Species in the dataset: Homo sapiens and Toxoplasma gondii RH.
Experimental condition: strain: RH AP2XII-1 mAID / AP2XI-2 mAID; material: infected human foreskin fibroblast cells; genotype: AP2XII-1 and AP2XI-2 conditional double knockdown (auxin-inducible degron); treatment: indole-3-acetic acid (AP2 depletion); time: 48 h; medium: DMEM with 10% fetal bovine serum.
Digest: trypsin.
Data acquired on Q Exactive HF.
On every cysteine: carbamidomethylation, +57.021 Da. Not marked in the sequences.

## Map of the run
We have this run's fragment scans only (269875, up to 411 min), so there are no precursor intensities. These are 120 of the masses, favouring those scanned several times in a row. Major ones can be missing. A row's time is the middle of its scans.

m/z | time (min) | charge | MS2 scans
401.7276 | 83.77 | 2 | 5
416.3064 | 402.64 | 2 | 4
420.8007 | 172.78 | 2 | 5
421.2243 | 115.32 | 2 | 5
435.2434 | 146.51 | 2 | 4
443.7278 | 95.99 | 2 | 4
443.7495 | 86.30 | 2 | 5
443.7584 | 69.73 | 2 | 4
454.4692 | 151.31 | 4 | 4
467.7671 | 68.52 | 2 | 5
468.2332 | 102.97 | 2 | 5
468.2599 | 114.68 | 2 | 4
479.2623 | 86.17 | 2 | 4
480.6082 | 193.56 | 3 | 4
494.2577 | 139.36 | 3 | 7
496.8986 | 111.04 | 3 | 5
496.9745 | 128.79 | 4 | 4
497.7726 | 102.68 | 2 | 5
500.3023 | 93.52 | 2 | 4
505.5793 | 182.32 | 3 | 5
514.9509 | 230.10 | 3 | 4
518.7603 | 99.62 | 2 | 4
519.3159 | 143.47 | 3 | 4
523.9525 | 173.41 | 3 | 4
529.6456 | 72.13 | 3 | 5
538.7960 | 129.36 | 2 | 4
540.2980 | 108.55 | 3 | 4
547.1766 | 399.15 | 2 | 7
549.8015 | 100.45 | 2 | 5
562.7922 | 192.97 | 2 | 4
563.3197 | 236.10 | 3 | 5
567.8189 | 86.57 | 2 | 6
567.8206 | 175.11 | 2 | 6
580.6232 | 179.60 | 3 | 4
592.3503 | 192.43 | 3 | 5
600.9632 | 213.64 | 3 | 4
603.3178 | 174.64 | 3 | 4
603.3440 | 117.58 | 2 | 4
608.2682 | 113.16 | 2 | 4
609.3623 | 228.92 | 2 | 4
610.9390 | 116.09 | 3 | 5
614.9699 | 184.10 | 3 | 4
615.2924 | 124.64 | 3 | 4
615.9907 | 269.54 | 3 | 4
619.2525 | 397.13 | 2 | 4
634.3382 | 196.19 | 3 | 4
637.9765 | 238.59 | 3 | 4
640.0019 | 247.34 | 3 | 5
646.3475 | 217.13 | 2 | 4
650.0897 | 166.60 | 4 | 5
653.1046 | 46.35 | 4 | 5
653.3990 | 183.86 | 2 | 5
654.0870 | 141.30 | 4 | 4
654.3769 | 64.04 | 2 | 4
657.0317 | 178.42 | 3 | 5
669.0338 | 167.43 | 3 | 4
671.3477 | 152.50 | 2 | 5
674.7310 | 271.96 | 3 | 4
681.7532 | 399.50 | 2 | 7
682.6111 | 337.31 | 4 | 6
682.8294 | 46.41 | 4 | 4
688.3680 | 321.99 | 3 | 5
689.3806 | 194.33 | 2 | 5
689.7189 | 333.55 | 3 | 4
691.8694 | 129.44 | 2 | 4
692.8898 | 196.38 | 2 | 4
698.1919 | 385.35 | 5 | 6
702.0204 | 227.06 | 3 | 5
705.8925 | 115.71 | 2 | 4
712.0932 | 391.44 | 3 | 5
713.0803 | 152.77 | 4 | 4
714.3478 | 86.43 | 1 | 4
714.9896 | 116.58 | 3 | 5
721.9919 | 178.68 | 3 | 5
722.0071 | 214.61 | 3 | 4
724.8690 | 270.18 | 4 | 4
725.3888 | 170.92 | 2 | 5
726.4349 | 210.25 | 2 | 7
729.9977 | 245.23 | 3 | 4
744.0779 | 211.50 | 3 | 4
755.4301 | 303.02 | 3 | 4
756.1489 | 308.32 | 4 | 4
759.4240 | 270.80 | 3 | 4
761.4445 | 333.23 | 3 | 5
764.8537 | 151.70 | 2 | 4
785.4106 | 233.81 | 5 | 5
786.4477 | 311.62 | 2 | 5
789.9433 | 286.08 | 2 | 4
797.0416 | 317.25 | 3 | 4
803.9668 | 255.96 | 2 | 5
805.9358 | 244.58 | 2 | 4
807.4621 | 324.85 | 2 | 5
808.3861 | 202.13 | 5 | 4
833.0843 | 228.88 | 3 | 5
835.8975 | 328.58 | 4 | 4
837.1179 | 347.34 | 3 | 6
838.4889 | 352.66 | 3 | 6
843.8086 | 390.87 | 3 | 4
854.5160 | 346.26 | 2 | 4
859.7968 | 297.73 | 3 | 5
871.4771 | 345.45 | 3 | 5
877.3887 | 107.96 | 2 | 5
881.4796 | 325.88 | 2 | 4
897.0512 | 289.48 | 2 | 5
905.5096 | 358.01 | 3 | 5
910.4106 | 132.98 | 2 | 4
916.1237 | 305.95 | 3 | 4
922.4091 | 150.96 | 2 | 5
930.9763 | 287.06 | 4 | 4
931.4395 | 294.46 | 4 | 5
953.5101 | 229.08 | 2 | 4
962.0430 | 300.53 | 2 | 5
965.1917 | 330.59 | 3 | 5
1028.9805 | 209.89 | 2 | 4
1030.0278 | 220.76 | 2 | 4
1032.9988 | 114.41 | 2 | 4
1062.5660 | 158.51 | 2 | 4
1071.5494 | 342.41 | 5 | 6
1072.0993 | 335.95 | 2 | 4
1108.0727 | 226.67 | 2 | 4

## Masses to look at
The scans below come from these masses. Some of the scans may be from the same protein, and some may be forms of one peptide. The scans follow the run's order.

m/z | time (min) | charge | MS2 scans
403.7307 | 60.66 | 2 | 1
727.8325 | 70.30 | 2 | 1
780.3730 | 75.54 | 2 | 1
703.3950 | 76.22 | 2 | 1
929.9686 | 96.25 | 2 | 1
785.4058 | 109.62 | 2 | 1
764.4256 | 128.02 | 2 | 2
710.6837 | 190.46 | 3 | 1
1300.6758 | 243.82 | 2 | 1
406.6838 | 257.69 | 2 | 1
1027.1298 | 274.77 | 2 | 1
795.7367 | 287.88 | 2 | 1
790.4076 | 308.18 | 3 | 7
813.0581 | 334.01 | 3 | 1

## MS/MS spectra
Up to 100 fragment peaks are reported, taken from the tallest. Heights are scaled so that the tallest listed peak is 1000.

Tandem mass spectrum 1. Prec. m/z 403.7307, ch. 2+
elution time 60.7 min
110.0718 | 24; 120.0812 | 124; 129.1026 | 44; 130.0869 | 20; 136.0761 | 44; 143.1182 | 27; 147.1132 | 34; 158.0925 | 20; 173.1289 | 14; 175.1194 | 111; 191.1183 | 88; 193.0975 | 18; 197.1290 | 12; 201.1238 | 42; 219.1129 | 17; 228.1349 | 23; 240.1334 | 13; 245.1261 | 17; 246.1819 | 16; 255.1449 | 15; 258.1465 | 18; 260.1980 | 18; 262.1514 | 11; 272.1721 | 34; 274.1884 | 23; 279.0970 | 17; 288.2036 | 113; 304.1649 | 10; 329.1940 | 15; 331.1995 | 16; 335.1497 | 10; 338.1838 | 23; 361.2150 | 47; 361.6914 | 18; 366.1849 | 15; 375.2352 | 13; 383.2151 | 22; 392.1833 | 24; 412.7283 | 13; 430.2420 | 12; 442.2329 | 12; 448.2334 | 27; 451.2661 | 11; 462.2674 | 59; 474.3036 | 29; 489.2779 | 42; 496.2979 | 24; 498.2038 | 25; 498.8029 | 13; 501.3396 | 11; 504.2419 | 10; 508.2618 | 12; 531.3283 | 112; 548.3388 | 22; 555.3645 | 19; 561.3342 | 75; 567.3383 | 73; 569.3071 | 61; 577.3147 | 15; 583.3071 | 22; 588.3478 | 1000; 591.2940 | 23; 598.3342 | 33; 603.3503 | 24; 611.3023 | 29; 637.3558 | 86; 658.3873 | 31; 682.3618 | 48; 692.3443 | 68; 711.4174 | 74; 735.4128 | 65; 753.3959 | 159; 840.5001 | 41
Fragment ions: [(175.1194, "y1"), (262.1514, "y2"), (474.3036, "y4"), (531.3283, "y5"), (588.3478, "y6"), (735.4128, "y7"), (219.1129, "b2"), (158.0925, "y1-NH3"), (245.1261, "y2-NH3"), (191.1183, "a2"), (228.1349, "internal GGL"), (120.0812, "immonium F")]
Peptide call: AFGGLVSR, probability 0.99

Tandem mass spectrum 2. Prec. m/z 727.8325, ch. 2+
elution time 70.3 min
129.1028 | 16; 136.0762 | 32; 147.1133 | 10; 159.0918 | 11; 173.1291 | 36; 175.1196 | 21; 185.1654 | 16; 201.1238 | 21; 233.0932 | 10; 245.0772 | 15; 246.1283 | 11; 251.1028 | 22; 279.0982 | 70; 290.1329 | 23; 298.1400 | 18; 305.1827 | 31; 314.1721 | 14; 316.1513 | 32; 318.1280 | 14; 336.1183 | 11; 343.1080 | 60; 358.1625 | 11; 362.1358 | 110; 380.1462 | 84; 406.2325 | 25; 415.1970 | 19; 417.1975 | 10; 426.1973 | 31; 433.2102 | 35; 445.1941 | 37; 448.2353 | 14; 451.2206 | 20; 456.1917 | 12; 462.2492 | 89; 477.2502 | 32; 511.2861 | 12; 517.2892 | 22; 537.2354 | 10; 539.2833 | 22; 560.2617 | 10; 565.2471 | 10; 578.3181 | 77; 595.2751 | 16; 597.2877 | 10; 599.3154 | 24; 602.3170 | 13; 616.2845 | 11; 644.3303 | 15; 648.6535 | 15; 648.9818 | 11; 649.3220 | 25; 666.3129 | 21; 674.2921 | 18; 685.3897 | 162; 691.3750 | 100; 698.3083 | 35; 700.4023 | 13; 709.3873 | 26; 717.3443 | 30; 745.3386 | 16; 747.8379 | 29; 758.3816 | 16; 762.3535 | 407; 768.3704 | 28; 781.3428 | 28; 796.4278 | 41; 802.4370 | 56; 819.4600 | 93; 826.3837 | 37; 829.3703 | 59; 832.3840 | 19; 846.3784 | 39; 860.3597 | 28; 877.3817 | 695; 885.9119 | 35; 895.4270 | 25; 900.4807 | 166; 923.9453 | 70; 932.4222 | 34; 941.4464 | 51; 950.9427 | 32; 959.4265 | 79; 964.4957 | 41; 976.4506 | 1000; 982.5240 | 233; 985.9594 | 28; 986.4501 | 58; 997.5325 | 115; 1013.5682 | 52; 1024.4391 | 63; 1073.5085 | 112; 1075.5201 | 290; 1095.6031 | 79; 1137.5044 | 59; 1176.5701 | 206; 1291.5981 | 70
Fragment ions: [(175.1196, "y1"), (462.2492, "y3"), (762.3535, "y6"), (877.3817, "y7"), (976.4506, "y8"), (1075.5201, "y9"), (1176.5701, "y10"), (1291.5981, "y11"), (279.0982, "b2"), (380.1462, "b3"), (674.2921, "y5-NH3"), (860.3597, "y7-NH3"), (959.4265, "y8-NH3"), (362.1358, "b3-H2O"), (251.1028, "a2"), (173.1291, "internal TV-CO"), (201.1238, "internal TV"), (298.1400, "internal DTV-H2O"), (314.1721, "internal VVD"), (316.1513, "internal DTV"), (136.0762, "immonium Y"), (159.0918, "immonium W")]
Peptide call: YDTVVDANDTWR, probability 0.99

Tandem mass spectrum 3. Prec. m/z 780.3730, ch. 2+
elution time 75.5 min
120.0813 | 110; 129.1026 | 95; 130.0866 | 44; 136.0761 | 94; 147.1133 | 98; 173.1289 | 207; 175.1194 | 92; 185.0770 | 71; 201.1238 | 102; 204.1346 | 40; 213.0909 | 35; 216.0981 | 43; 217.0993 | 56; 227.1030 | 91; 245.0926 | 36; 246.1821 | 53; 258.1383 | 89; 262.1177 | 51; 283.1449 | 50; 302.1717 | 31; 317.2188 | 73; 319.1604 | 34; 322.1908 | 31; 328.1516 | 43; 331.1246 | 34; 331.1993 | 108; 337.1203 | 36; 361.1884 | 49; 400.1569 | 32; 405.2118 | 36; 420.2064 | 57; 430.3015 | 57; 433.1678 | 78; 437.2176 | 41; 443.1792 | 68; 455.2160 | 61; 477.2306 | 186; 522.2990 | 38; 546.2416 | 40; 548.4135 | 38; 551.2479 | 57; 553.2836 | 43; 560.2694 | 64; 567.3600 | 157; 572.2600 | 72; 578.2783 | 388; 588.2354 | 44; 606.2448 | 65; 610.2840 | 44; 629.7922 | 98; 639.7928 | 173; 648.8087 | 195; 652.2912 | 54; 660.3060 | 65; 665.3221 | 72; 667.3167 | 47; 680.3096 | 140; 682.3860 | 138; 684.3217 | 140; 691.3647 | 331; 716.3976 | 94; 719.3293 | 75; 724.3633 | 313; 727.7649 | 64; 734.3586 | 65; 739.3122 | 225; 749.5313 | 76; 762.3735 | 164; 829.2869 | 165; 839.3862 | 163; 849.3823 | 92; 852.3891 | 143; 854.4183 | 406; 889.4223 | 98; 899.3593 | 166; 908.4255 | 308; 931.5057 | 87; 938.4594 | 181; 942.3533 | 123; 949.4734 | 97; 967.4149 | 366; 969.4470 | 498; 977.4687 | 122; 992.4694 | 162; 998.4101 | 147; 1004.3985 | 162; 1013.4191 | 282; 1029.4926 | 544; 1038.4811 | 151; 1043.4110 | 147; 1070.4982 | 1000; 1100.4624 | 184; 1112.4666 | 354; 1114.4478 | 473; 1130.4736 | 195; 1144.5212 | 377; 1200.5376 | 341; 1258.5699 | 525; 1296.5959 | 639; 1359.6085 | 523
Fragment ions: [(147.1133, "y1"), (246.1821, "y2"), (317.2188, "y3"), (430.3015, "y4"), (567.3600, "y5"), (682.3860, "y6"), (1029.4926, "y8"), (1144.5212, "y9"), (1258.5699, "y10"), (629.7922, "y10++"), (1359.6085, "y11"), (680.3096, "y11++"), (201.1238, "b2"), (302.1717, "b3"), (129.1026, "y1-H2O"), (130.0866, "y1-NH3"), (173.1289, "a2"), (331.1246, "internal TND")]
Peptide call: SLTNDW[Dioxidation]EDHLAVK, probability 0.90

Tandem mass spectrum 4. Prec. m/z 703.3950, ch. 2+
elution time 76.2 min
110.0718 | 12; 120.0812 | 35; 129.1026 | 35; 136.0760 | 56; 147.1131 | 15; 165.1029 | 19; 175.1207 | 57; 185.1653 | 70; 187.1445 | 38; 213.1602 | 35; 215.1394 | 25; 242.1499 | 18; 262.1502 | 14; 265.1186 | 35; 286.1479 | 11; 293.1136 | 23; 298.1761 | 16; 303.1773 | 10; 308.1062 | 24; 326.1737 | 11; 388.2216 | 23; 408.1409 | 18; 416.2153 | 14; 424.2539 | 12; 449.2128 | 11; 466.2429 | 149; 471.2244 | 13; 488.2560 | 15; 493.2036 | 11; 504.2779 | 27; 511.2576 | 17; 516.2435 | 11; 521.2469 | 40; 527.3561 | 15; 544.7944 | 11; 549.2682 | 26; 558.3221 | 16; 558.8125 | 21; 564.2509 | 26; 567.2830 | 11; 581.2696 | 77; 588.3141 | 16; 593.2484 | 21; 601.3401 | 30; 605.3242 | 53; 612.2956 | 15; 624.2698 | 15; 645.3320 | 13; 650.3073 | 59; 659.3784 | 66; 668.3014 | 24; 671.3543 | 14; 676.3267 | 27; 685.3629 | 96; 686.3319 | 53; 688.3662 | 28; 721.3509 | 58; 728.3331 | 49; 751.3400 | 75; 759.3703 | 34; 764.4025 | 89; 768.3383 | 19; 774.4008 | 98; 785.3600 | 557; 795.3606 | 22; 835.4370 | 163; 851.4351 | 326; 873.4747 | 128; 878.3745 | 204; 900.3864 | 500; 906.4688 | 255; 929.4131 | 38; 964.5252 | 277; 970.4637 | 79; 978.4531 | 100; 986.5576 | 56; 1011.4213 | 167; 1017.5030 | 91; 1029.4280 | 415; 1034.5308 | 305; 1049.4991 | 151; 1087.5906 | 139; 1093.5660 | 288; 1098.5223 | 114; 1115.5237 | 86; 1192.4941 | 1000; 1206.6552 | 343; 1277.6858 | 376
Fragment ions: [(175.1207, "y1"), (303.1773, "y2"), (488.2560, "y4"), (601.3401, "y5"), (764.4025, "y6"), (851.4351, "y7"), (964.5252, "y8"), (1093.5660, "y9"), (1206.6552, "y10"), (1277.6858, "y11"), (286.1479, "y2-NH3"), (471.2244, "y4-NH3"), (424.2539, "b4-H2O"), (136.0760, "immonium Y")]
Peptide call: KALELSYLNAQR, probability 0.99

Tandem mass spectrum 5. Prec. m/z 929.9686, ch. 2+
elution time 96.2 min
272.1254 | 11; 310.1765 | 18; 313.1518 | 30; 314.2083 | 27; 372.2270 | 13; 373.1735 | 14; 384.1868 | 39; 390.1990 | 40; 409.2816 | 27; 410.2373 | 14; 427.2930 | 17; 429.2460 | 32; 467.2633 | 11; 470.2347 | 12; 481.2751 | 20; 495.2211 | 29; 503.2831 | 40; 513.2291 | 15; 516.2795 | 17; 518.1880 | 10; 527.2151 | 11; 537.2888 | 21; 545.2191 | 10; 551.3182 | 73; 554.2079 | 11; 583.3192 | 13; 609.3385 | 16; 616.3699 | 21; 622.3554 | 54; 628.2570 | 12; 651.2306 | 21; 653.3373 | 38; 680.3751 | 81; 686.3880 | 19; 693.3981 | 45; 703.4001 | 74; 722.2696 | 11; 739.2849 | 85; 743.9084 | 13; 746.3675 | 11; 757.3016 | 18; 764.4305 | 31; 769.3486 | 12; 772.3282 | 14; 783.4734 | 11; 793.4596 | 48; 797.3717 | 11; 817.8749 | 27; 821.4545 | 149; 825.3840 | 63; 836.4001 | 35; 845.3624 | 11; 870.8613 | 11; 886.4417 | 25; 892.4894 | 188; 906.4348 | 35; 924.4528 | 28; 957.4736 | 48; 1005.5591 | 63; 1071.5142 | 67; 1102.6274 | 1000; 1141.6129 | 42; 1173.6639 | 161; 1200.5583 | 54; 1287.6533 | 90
Fragment ions: [(310.1765, "y2"), (551.3182, "y5"), (622.3554, "y6"), (693.3981, "y7"), (764.4305, "y8"), (821.4545, "y9"), (892.4894, "y10"), (1102.6274, "y12"), (1173.6639, "y13"), (757.3016, "b7"), (554.2079, "b5-H2O"), (739.2849, "b7-H2O"), (313.1518, "internal PTN"), (384.1868, "internal PTNA"), (410.2373, "internal PIAGA"), (481.2751, "internal PIAGAA")]
Peptide call: EDEPTNAPIAGAAAGALYK, probability 0.99

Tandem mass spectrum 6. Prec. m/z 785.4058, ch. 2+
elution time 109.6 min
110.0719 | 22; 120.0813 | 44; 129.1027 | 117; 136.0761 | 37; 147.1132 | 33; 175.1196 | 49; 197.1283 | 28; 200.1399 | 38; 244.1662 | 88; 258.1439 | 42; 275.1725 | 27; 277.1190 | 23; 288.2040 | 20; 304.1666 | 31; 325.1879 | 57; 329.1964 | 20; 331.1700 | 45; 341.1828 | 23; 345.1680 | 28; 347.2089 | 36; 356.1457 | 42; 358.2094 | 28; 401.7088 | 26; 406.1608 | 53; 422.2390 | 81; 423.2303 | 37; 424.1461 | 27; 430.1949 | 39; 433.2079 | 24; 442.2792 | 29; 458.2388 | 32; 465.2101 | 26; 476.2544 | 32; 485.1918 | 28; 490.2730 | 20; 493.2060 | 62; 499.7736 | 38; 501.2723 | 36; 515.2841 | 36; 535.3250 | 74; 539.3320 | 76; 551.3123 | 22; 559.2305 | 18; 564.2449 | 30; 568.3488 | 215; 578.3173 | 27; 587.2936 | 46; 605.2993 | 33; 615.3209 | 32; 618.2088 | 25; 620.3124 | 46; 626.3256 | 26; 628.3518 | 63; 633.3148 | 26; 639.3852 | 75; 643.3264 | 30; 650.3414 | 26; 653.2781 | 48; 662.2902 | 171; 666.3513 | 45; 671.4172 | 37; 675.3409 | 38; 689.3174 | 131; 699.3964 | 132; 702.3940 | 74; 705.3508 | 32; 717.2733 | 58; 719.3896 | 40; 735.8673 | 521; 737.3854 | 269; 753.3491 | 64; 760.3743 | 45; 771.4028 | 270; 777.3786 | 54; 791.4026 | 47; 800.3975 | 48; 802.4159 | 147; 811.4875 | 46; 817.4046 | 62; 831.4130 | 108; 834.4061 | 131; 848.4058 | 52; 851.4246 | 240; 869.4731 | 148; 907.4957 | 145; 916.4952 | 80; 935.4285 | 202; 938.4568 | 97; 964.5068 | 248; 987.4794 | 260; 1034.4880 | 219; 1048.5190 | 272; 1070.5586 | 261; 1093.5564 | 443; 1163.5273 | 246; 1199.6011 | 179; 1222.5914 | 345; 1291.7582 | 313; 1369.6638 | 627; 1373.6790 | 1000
Fragment ions: [(175.1196, "y1"), (288.2040, "y2"), (848.4058, "y7"), (935.4285, "y8"), (1048.5190, "y9"), (1163.5273, "y10"), (1373.6790, "y12"), (735.8673, "y13++"), (197.1283, "b2")]
Peptide call: VPPLDISSCSPELR, probability 0.90
Likely co-fragmented peptide: AKFEELNSDLFQK (2+), giving y1 147.1132, b2 200.1399, y2 275.1725, b3 347.2089, y3 422.2390, b4 476.2544, y4 535.3250, b5 605.2993, y6 737.3854, y7 851.4246, y8 964.5068, b9 1034.4880, y9 1093.5564, y10 1222.5914, y11 1369.6638

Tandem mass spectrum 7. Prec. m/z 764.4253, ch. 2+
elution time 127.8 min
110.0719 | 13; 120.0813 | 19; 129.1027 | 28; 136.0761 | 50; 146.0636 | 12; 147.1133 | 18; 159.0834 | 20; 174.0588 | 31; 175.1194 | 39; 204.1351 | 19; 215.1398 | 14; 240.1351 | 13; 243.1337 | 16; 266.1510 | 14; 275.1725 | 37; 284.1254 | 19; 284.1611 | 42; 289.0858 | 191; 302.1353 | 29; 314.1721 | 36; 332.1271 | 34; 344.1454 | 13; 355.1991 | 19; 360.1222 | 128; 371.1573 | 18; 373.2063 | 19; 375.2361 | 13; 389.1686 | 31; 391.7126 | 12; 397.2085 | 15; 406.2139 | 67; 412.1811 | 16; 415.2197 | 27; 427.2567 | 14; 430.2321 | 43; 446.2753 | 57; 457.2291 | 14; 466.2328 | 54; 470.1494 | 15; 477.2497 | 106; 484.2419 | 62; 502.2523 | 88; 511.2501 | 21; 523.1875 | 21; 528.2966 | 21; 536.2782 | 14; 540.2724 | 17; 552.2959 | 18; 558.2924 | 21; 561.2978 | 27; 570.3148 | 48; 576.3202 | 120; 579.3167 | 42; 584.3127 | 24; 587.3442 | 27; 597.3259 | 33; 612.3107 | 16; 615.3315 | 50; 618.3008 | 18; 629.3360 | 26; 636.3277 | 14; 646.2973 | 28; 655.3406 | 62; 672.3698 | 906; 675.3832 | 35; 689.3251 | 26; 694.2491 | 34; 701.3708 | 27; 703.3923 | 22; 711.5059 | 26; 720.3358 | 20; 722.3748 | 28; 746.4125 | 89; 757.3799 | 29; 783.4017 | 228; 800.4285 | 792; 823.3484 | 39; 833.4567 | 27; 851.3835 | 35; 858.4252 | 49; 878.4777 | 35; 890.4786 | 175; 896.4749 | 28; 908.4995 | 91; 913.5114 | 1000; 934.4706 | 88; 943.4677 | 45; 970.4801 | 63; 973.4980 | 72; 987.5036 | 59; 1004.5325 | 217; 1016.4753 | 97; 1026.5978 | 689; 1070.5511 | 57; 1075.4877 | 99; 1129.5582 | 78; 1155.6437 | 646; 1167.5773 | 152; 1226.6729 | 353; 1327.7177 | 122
Fragment ions: [(175.1194, "y1"), (375.2361, "y3"), (446.2753, "y4"), (672.3698, "y6"), (800.4285, "y7"), (913.5114, "y8"), (1026.5978, "y9"), (1155.6437, "y10"), (1226.6729, "y11"), (1327.7177, "y12"), (373.2063, "b4"), (502.2523, "b5"), (615.3315, "b6"), (558.2924, "y5-NH3"), (655.3406, "y6-NH3"), (783.4017, "y7-NH3"), (391.7126, "y7-H2O++"), (284.1611, "b3-H2O"), (355.1991, "b4-H2O"), (484.2419, "b5-H2O"), (597.3259, "b6-H2O"), (587.3442, "a6"), (215.1398, "internal EL-CO"), (243.1337, "internal EL"), (284.1254, "internal TAE-H2O"), (302.1353, "internal TAE"), (314.1721, "internal AEL"), (389.1686, "internal STAE"), (415.2197, "internal TAEL"), (427.2567, "internal AELI")]
Peptide call: LSTAELIQPEALSR, probability 0.99

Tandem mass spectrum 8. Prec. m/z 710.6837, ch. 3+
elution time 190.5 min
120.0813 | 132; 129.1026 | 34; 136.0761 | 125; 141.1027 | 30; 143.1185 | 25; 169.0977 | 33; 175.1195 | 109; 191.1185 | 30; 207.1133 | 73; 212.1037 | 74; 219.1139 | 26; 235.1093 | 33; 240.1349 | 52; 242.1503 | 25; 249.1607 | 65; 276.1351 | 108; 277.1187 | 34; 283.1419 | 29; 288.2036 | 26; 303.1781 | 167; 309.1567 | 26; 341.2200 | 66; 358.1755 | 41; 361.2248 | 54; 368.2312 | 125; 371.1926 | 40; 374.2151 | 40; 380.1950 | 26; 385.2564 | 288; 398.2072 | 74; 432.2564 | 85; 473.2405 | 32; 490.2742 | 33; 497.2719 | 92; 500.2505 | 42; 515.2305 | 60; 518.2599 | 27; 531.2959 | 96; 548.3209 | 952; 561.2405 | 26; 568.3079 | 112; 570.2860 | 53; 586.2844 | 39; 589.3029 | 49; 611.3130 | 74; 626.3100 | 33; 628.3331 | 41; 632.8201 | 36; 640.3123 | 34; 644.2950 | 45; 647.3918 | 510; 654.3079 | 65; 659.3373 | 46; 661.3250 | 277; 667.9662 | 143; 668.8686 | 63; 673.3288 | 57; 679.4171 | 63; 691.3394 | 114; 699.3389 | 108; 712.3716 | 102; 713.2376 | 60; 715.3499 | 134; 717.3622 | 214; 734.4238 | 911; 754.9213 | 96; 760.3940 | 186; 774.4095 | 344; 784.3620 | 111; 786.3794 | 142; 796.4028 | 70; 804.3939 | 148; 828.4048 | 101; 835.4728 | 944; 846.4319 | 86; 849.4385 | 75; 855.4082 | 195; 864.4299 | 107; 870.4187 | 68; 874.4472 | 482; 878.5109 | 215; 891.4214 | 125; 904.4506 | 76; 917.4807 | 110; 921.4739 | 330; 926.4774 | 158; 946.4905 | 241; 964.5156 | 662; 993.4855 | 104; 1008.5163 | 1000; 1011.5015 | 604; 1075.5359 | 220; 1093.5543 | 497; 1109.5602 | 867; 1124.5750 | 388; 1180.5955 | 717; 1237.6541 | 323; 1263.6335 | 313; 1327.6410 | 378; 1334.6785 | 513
Fragment ions: no assignments
Peptide call: not identified
Part of the spectrum fits: FAGLEAGASSFEETSVYPLR (3+), giving y1 175.1195, b2 219.1139, b3 276.1351, y2 288.2036, y3 385.2564, b5 518.2599, y4 548.3209, y5 647.3918, y6 734.4238, b9 804.3939, y7 835.4728, b10 891.4214, y8 964.5156, y9 1093.5543

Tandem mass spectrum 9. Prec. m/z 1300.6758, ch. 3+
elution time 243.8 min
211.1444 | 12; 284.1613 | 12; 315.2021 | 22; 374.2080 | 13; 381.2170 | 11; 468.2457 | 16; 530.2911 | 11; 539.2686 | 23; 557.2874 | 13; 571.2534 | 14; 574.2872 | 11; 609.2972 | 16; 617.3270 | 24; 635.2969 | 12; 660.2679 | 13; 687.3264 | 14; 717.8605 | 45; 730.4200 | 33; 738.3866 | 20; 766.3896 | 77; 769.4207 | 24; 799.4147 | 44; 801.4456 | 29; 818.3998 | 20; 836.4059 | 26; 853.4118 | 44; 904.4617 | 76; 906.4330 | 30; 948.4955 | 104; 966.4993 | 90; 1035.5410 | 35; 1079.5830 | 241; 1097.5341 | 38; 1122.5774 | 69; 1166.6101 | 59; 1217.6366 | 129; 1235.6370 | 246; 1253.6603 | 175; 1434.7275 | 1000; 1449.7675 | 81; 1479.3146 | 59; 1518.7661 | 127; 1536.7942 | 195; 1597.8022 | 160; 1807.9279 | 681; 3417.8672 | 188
Fragment ions: [(315.2021, "y3"), (530.2911, "y5"), (617.3270, "y6"), (730.4200, "y7"), (801.4456, "y8"), (1035.5410, "y10"), (1122.5774, "y11"), (1434.7275, "y14"), (717.8605, "y14++"), (1597.8022, "y15"), (1807.9279, "y17"), (904.4617, "y17++"), (766.3896, "b8"), (853.4118, "b9"), (966.4993, "b10"), (1079.5830, "b11"), (1166.6101, "b12"), (1253.6603, "b13"), (1449.7675, "b15"), (1536.7942, "b16"), (635.2969, "b7-H2O"), (836.4059, "b9-NH3"), (948.4955, "b10-H2O"), (1235.6370, "b13-H2O"), (1518.7661, "b16-H2O"), (738.3866, "a8"), (211.1444, "internal PL"), (284.1613, "internal SPV"), (374.2080, "internal PLY")]
Peptide call: TGGVHSNLSLLSSPVSPTSLSAPLYPSQSSFALSSQPAK, probability 0.90

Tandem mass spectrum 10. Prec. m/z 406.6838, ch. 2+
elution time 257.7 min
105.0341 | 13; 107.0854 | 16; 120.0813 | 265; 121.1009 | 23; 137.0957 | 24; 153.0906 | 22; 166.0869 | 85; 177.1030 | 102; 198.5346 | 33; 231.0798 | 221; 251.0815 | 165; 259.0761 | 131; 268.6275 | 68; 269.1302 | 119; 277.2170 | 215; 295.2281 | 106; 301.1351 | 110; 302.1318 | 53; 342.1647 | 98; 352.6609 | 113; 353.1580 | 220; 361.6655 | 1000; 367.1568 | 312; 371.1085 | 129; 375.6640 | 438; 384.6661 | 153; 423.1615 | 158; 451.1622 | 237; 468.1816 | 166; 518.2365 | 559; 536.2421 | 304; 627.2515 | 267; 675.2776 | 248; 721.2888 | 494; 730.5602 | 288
Fragment ions: [(423.1615, "b4")]
Peptide call: SM[Oxidation]TSQSR, probability 0.60

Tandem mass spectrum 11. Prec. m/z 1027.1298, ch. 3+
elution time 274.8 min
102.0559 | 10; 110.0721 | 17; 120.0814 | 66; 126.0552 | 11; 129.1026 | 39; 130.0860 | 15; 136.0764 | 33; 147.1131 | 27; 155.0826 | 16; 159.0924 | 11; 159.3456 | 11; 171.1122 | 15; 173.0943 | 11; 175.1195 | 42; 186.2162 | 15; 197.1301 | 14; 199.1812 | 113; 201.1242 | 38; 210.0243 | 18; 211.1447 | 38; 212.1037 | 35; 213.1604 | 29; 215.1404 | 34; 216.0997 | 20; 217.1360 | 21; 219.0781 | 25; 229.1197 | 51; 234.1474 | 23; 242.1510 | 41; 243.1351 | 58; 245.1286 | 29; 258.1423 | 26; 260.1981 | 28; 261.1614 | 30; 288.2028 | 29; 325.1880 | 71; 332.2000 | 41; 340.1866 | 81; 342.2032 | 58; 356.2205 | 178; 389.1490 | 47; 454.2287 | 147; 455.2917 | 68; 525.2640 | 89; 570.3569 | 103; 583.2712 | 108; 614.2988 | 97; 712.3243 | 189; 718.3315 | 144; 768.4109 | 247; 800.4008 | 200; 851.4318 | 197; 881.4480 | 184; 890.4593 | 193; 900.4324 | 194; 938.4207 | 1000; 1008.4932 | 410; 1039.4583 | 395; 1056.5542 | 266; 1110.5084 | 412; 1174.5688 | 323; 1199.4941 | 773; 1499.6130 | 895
Fragment ions: [(147.1131, "y1"), (234.1474, "y2"), (454.2287, "y4"), (583.2712, "y5"), (712.3243, "y6"), (938.4207, "y8"), (1039.4583, "y9"), (1199.4941, "y10"), (1499.6130, "y12"), (356.2205, "b3"), (455.2917, "b4"), (129.1026, "y1-H2O"), (130.0860, "y1-NH3"), (199.1812, "a2"), (201.1242, "internal EV-CO"), (213.1604, "internal VL"), (215.1404, "internal LE-CO"), (229.1197, "internal EV"), (243.1351, "internal LE"), (342.2032, "internal LEV"), (389.1490, "internal LDC"), (102.0559, "immonium E"), (110.0721, "immonium H"), (120.0814, "immonium F"), (136.0764, "immonium Y")]
Peptide call: LLEVLDCFAGDIAYHYCTPEEEGYSK, probability 0.90

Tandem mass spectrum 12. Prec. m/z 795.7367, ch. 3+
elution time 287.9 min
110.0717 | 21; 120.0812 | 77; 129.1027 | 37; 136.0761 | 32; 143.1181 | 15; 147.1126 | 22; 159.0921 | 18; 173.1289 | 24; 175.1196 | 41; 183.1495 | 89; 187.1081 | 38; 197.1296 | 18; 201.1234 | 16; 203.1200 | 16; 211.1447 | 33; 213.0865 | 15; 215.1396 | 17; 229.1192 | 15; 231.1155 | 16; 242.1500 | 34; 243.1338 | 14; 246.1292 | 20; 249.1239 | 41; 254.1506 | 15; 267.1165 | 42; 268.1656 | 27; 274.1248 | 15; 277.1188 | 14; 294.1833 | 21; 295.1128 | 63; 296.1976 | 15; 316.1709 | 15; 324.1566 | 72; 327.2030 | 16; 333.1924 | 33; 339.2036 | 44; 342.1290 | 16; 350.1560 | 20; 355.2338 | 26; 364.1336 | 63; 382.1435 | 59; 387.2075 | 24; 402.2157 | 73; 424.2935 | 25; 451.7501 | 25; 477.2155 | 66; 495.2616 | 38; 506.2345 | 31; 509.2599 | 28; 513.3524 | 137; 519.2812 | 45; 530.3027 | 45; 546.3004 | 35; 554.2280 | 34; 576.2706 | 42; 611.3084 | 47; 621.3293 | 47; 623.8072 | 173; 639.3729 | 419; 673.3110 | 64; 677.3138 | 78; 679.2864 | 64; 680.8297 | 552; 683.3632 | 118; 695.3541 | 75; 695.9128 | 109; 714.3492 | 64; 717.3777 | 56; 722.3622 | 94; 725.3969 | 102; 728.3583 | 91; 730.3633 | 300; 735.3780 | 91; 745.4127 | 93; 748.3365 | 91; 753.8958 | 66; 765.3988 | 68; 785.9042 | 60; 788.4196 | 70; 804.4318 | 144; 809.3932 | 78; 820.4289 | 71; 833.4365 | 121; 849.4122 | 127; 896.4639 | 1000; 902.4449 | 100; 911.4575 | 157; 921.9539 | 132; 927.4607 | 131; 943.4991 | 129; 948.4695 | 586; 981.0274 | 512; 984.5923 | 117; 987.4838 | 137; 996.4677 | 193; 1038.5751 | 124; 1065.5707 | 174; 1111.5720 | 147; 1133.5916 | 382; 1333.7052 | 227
Fragment ions: [(147.1126, "y1"), (333.1924, "y2"), (546.3004, "y4"), (683.3632, "y5"), (943.4991, "y7"), (896.4639, "y15++"), (295.1128, "b2"), (382.1435, "b3"), (129.1027, "y1-H2O"), (316.1709, "y2-NH3"), (364.1336, "b3-H2O"), (477.2155, "b4-H2O"), (996.4677, "b9-H2O"), (911.4575, "b16-H2O++"), (267.1165, "a2"), (294.1833, "internal VPP"), (324.1566, "internal PPE"), (110.0717, "immonium H"), (120.0812, "immonium F"), (159.0921, "immonium W")]
Peptide call: M[Oxidation]FSLVPPEPEEAVFLHNVWK, probability 0.90

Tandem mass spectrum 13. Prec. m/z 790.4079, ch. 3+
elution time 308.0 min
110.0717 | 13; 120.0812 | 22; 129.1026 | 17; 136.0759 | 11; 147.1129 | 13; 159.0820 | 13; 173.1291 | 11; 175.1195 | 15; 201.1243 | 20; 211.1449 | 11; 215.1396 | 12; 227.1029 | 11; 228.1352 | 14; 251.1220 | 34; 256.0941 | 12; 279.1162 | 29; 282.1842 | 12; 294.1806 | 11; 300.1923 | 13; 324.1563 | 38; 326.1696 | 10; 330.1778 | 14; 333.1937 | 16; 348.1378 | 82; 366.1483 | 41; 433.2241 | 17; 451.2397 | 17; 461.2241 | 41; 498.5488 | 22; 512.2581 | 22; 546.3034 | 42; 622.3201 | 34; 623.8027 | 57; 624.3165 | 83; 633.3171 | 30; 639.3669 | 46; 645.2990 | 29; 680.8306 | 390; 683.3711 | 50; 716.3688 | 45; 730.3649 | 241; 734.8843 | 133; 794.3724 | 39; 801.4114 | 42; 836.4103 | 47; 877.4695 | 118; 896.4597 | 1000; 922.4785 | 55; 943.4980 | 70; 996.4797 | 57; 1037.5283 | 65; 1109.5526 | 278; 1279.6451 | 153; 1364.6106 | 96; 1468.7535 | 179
Relative to scan 12, this peptide measures about 15.99 Da lighter. The peaks in common include scan 12's y1, y2, y4, y5 and y15++. Moved by the same mass: scan 12's b3 to 366.1483.
Fragment ions: [(147.1129, "y1"), (333.1937, "y2"), (546.3034, "y4"), (683.3711, "y5"), (1468.7535, "y12"), (734.8843, "y12++"), (896.4597, "y15++"), (279.1162, "b2"), (366.1483, "b3"), (129.1026, "y1-H2O"), (1037.5283, "y18-NH3++"), (348.1378, "b3-H2O"), (461.2241, "b4-H2O"), (251.1220, "a2"), (173.1291, "internal SL-CO"), (201.1243, "internal SL"), (227.1029, "internal PE"), (294.1806, "internal VPP"), (300.1923, "internal SLV"), (324.1563, "internal PPE"), (512.2581, "internal FLHN"), (110.0717, "immonium H"), (120.0812, "immonium F")]
Peptide call: MFSLVPPEPEEAVFLHNVWK, probability 0.90

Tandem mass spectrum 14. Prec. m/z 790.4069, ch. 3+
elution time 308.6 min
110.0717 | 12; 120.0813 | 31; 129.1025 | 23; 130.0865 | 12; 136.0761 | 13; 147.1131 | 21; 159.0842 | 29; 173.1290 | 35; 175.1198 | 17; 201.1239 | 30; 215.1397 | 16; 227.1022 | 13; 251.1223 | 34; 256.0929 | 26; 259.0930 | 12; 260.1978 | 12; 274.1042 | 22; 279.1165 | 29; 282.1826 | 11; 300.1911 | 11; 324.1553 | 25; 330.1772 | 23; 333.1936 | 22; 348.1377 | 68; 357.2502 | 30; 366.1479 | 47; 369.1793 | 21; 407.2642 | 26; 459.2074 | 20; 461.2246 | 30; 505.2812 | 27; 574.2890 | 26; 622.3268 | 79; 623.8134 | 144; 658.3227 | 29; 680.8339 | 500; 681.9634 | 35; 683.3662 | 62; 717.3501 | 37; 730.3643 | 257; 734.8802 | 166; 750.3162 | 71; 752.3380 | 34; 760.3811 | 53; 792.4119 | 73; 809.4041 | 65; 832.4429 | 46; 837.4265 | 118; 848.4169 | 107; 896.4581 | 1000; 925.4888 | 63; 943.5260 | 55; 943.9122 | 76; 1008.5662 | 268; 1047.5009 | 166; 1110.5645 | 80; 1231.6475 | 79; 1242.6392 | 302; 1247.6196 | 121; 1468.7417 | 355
The same precursor as scan 13. The peaks in common include that scan's b2, b3, y1, y2, y5, y12, y12++ and y15++.
Fragment ions: [(147.1131, "y1"), (333.1936, "y2"), (683.3662, "y5"), (943.5260, "y7"), (1242.6392, "y10"), (1468.7417, "y12"), (734.8802, "y12++"), (896.4581, "y15++"), (279.1165, "b2"), (366.1479, "b3"), (129.1025, "y1-H2O"), (130.0865, "y1-NH3"), (1110.5645, "y19-H2O++"), (348.1377, "b3-H2O"), (461.2246, "b4-H2O"), (251.1223, "a2"), (173.1290, "internal SL-CO"), (201.1239, "internal SL"), (227.1022, "internal PE"), (259.0930, "internal EE"), (282.1826, "internal SLV-H2O"), (300.1911, "internal SLV"), (324.1553, "internal PPE"), (407.2642, "internal LVPP"), (110.0717, "immonium H"), (120.0813, "immonium F")]
Peptide call: MFSLVPPEPEEAVFLHNVWK, probability 0.90

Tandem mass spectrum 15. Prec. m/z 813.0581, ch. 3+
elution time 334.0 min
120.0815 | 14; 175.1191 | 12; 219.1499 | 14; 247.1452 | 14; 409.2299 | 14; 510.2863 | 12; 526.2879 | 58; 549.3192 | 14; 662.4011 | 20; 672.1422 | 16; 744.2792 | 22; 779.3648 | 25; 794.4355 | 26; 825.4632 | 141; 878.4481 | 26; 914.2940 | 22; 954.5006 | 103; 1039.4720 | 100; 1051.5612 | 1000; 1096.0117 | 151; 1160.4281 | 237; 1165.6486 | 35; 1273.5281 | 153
Fragment ions: [(175.1191, "y1"), (549.3192, "y4"), (662.4011, "y5"), (825.4632, "y6"), (954.5006, "y7"), (1051.5612, "y8"), (526.2879, "y8++"), (1039.4720, "y16++"), (1096.0117, "y17++"), (247.1452, "b2"), (1160.4281, "b9"), (1273.5281, "b10"), (219.1499, "a2"), (120.0815, "immonium F")]
Peptide call: VFIMDNCEELIPEYLNFIR and a sodium ion in place of a proton (+21.982 Da), position not fixed by the fragments, probability 0.90

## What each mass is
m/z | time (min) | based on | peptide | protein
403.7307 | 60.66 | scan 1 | AFGGLVSR | Acyl-CoA thioester hydrolase, putative (A0A125YI82)
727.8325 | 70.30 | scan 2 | YDTVVDANDTWR | Acyl-CoA thioester hydrolase, putative (A0A125YI82)
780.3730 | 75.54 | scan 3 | SLTNDW[Dioxidation]EDHLAVK | HSP90AA1 (or a close relative)
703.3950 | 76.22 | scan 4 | KALELSYLNAQR | Acyl-CoA thioester hydrolase, putative (A0A125YI82)
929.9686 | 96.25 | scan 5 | EDEPTNAPIAGAAAGALYK | Mitochondrial import inner membrane translocase subunit, putative (B9PZG4)
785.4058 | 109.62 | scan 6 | VPPLDISSCSPELR | Acyl-CoA thioester hydrolase, putative (A0A125YI82)
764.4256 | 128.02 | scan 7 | LSTAELIQPEALSR | Acyl-CoA thioester hydrolase, putative (A0A125YI82)
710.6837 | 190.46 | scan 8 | not assigned | -
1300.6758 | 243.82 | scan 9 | TGGVHSNLSLLSSPVSPTSLSAPLYPSQSSFALSSQPAK | Mitochondrial import inner membrane translocase subunit, putative (B9PZG4)
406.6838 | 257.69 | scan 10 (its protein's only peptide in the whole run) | SM[Oxidation]TSQSR (uncertain) | IFI44L, if the peptide is right (rests on one peptide)
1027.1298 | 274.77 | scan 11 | LLEVLDCFAGDIAYHYCTPEEEGYSK | Acyl-CoA thioester hydrolase, putative (A0A125YI82)
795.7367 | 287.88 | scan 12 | M[Oxidation]FSLVPPEPEEAVFLHNVWK | Acyl-CoA thioester hydrolase, putative (A0A125YI82)
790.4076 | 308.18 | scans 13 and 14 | MFSLVPPEPEEAVFLHNVWK | Acyl-CoA thioester hydrolase, putative (A0A125YI82)
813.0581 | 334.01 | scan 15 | VFIMDNCEELIPEYLNFIR and a sodium ion in place of a proton (+21.982 Da), position not fixed by the fragments | HSP90AA1

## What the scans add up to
- Scans 1, 2, 4, 6, 7, 11, 12, 13 and 14: 7 peptides of Acyl-CoA thioester hydrolase, putative (BN1205_080980, A0A125YI82, Toxoplasma gondii). These scans cover residues 187-212, 297-310, 330-349, 366-379, 383-402 and 469-480 of its 516 residues.
- Scans 3 and 15: 2 peptides of Heat shock protein HSP 90-alpha (HSP90AA1, P07900, Homo sapiens). These scans cover residues 315-327 and 368-386 of its 732 residues. 1 of the peptides could also come from a close relative.
- Scans 5 and 9: 2 peptides of Mitochondrial import inner membrane translocase subunit, putative (BN1205_031700, B9PZG4, Toxoplasma gondii). These scans cover residues 12-50 and 140-158 of its 188 residues.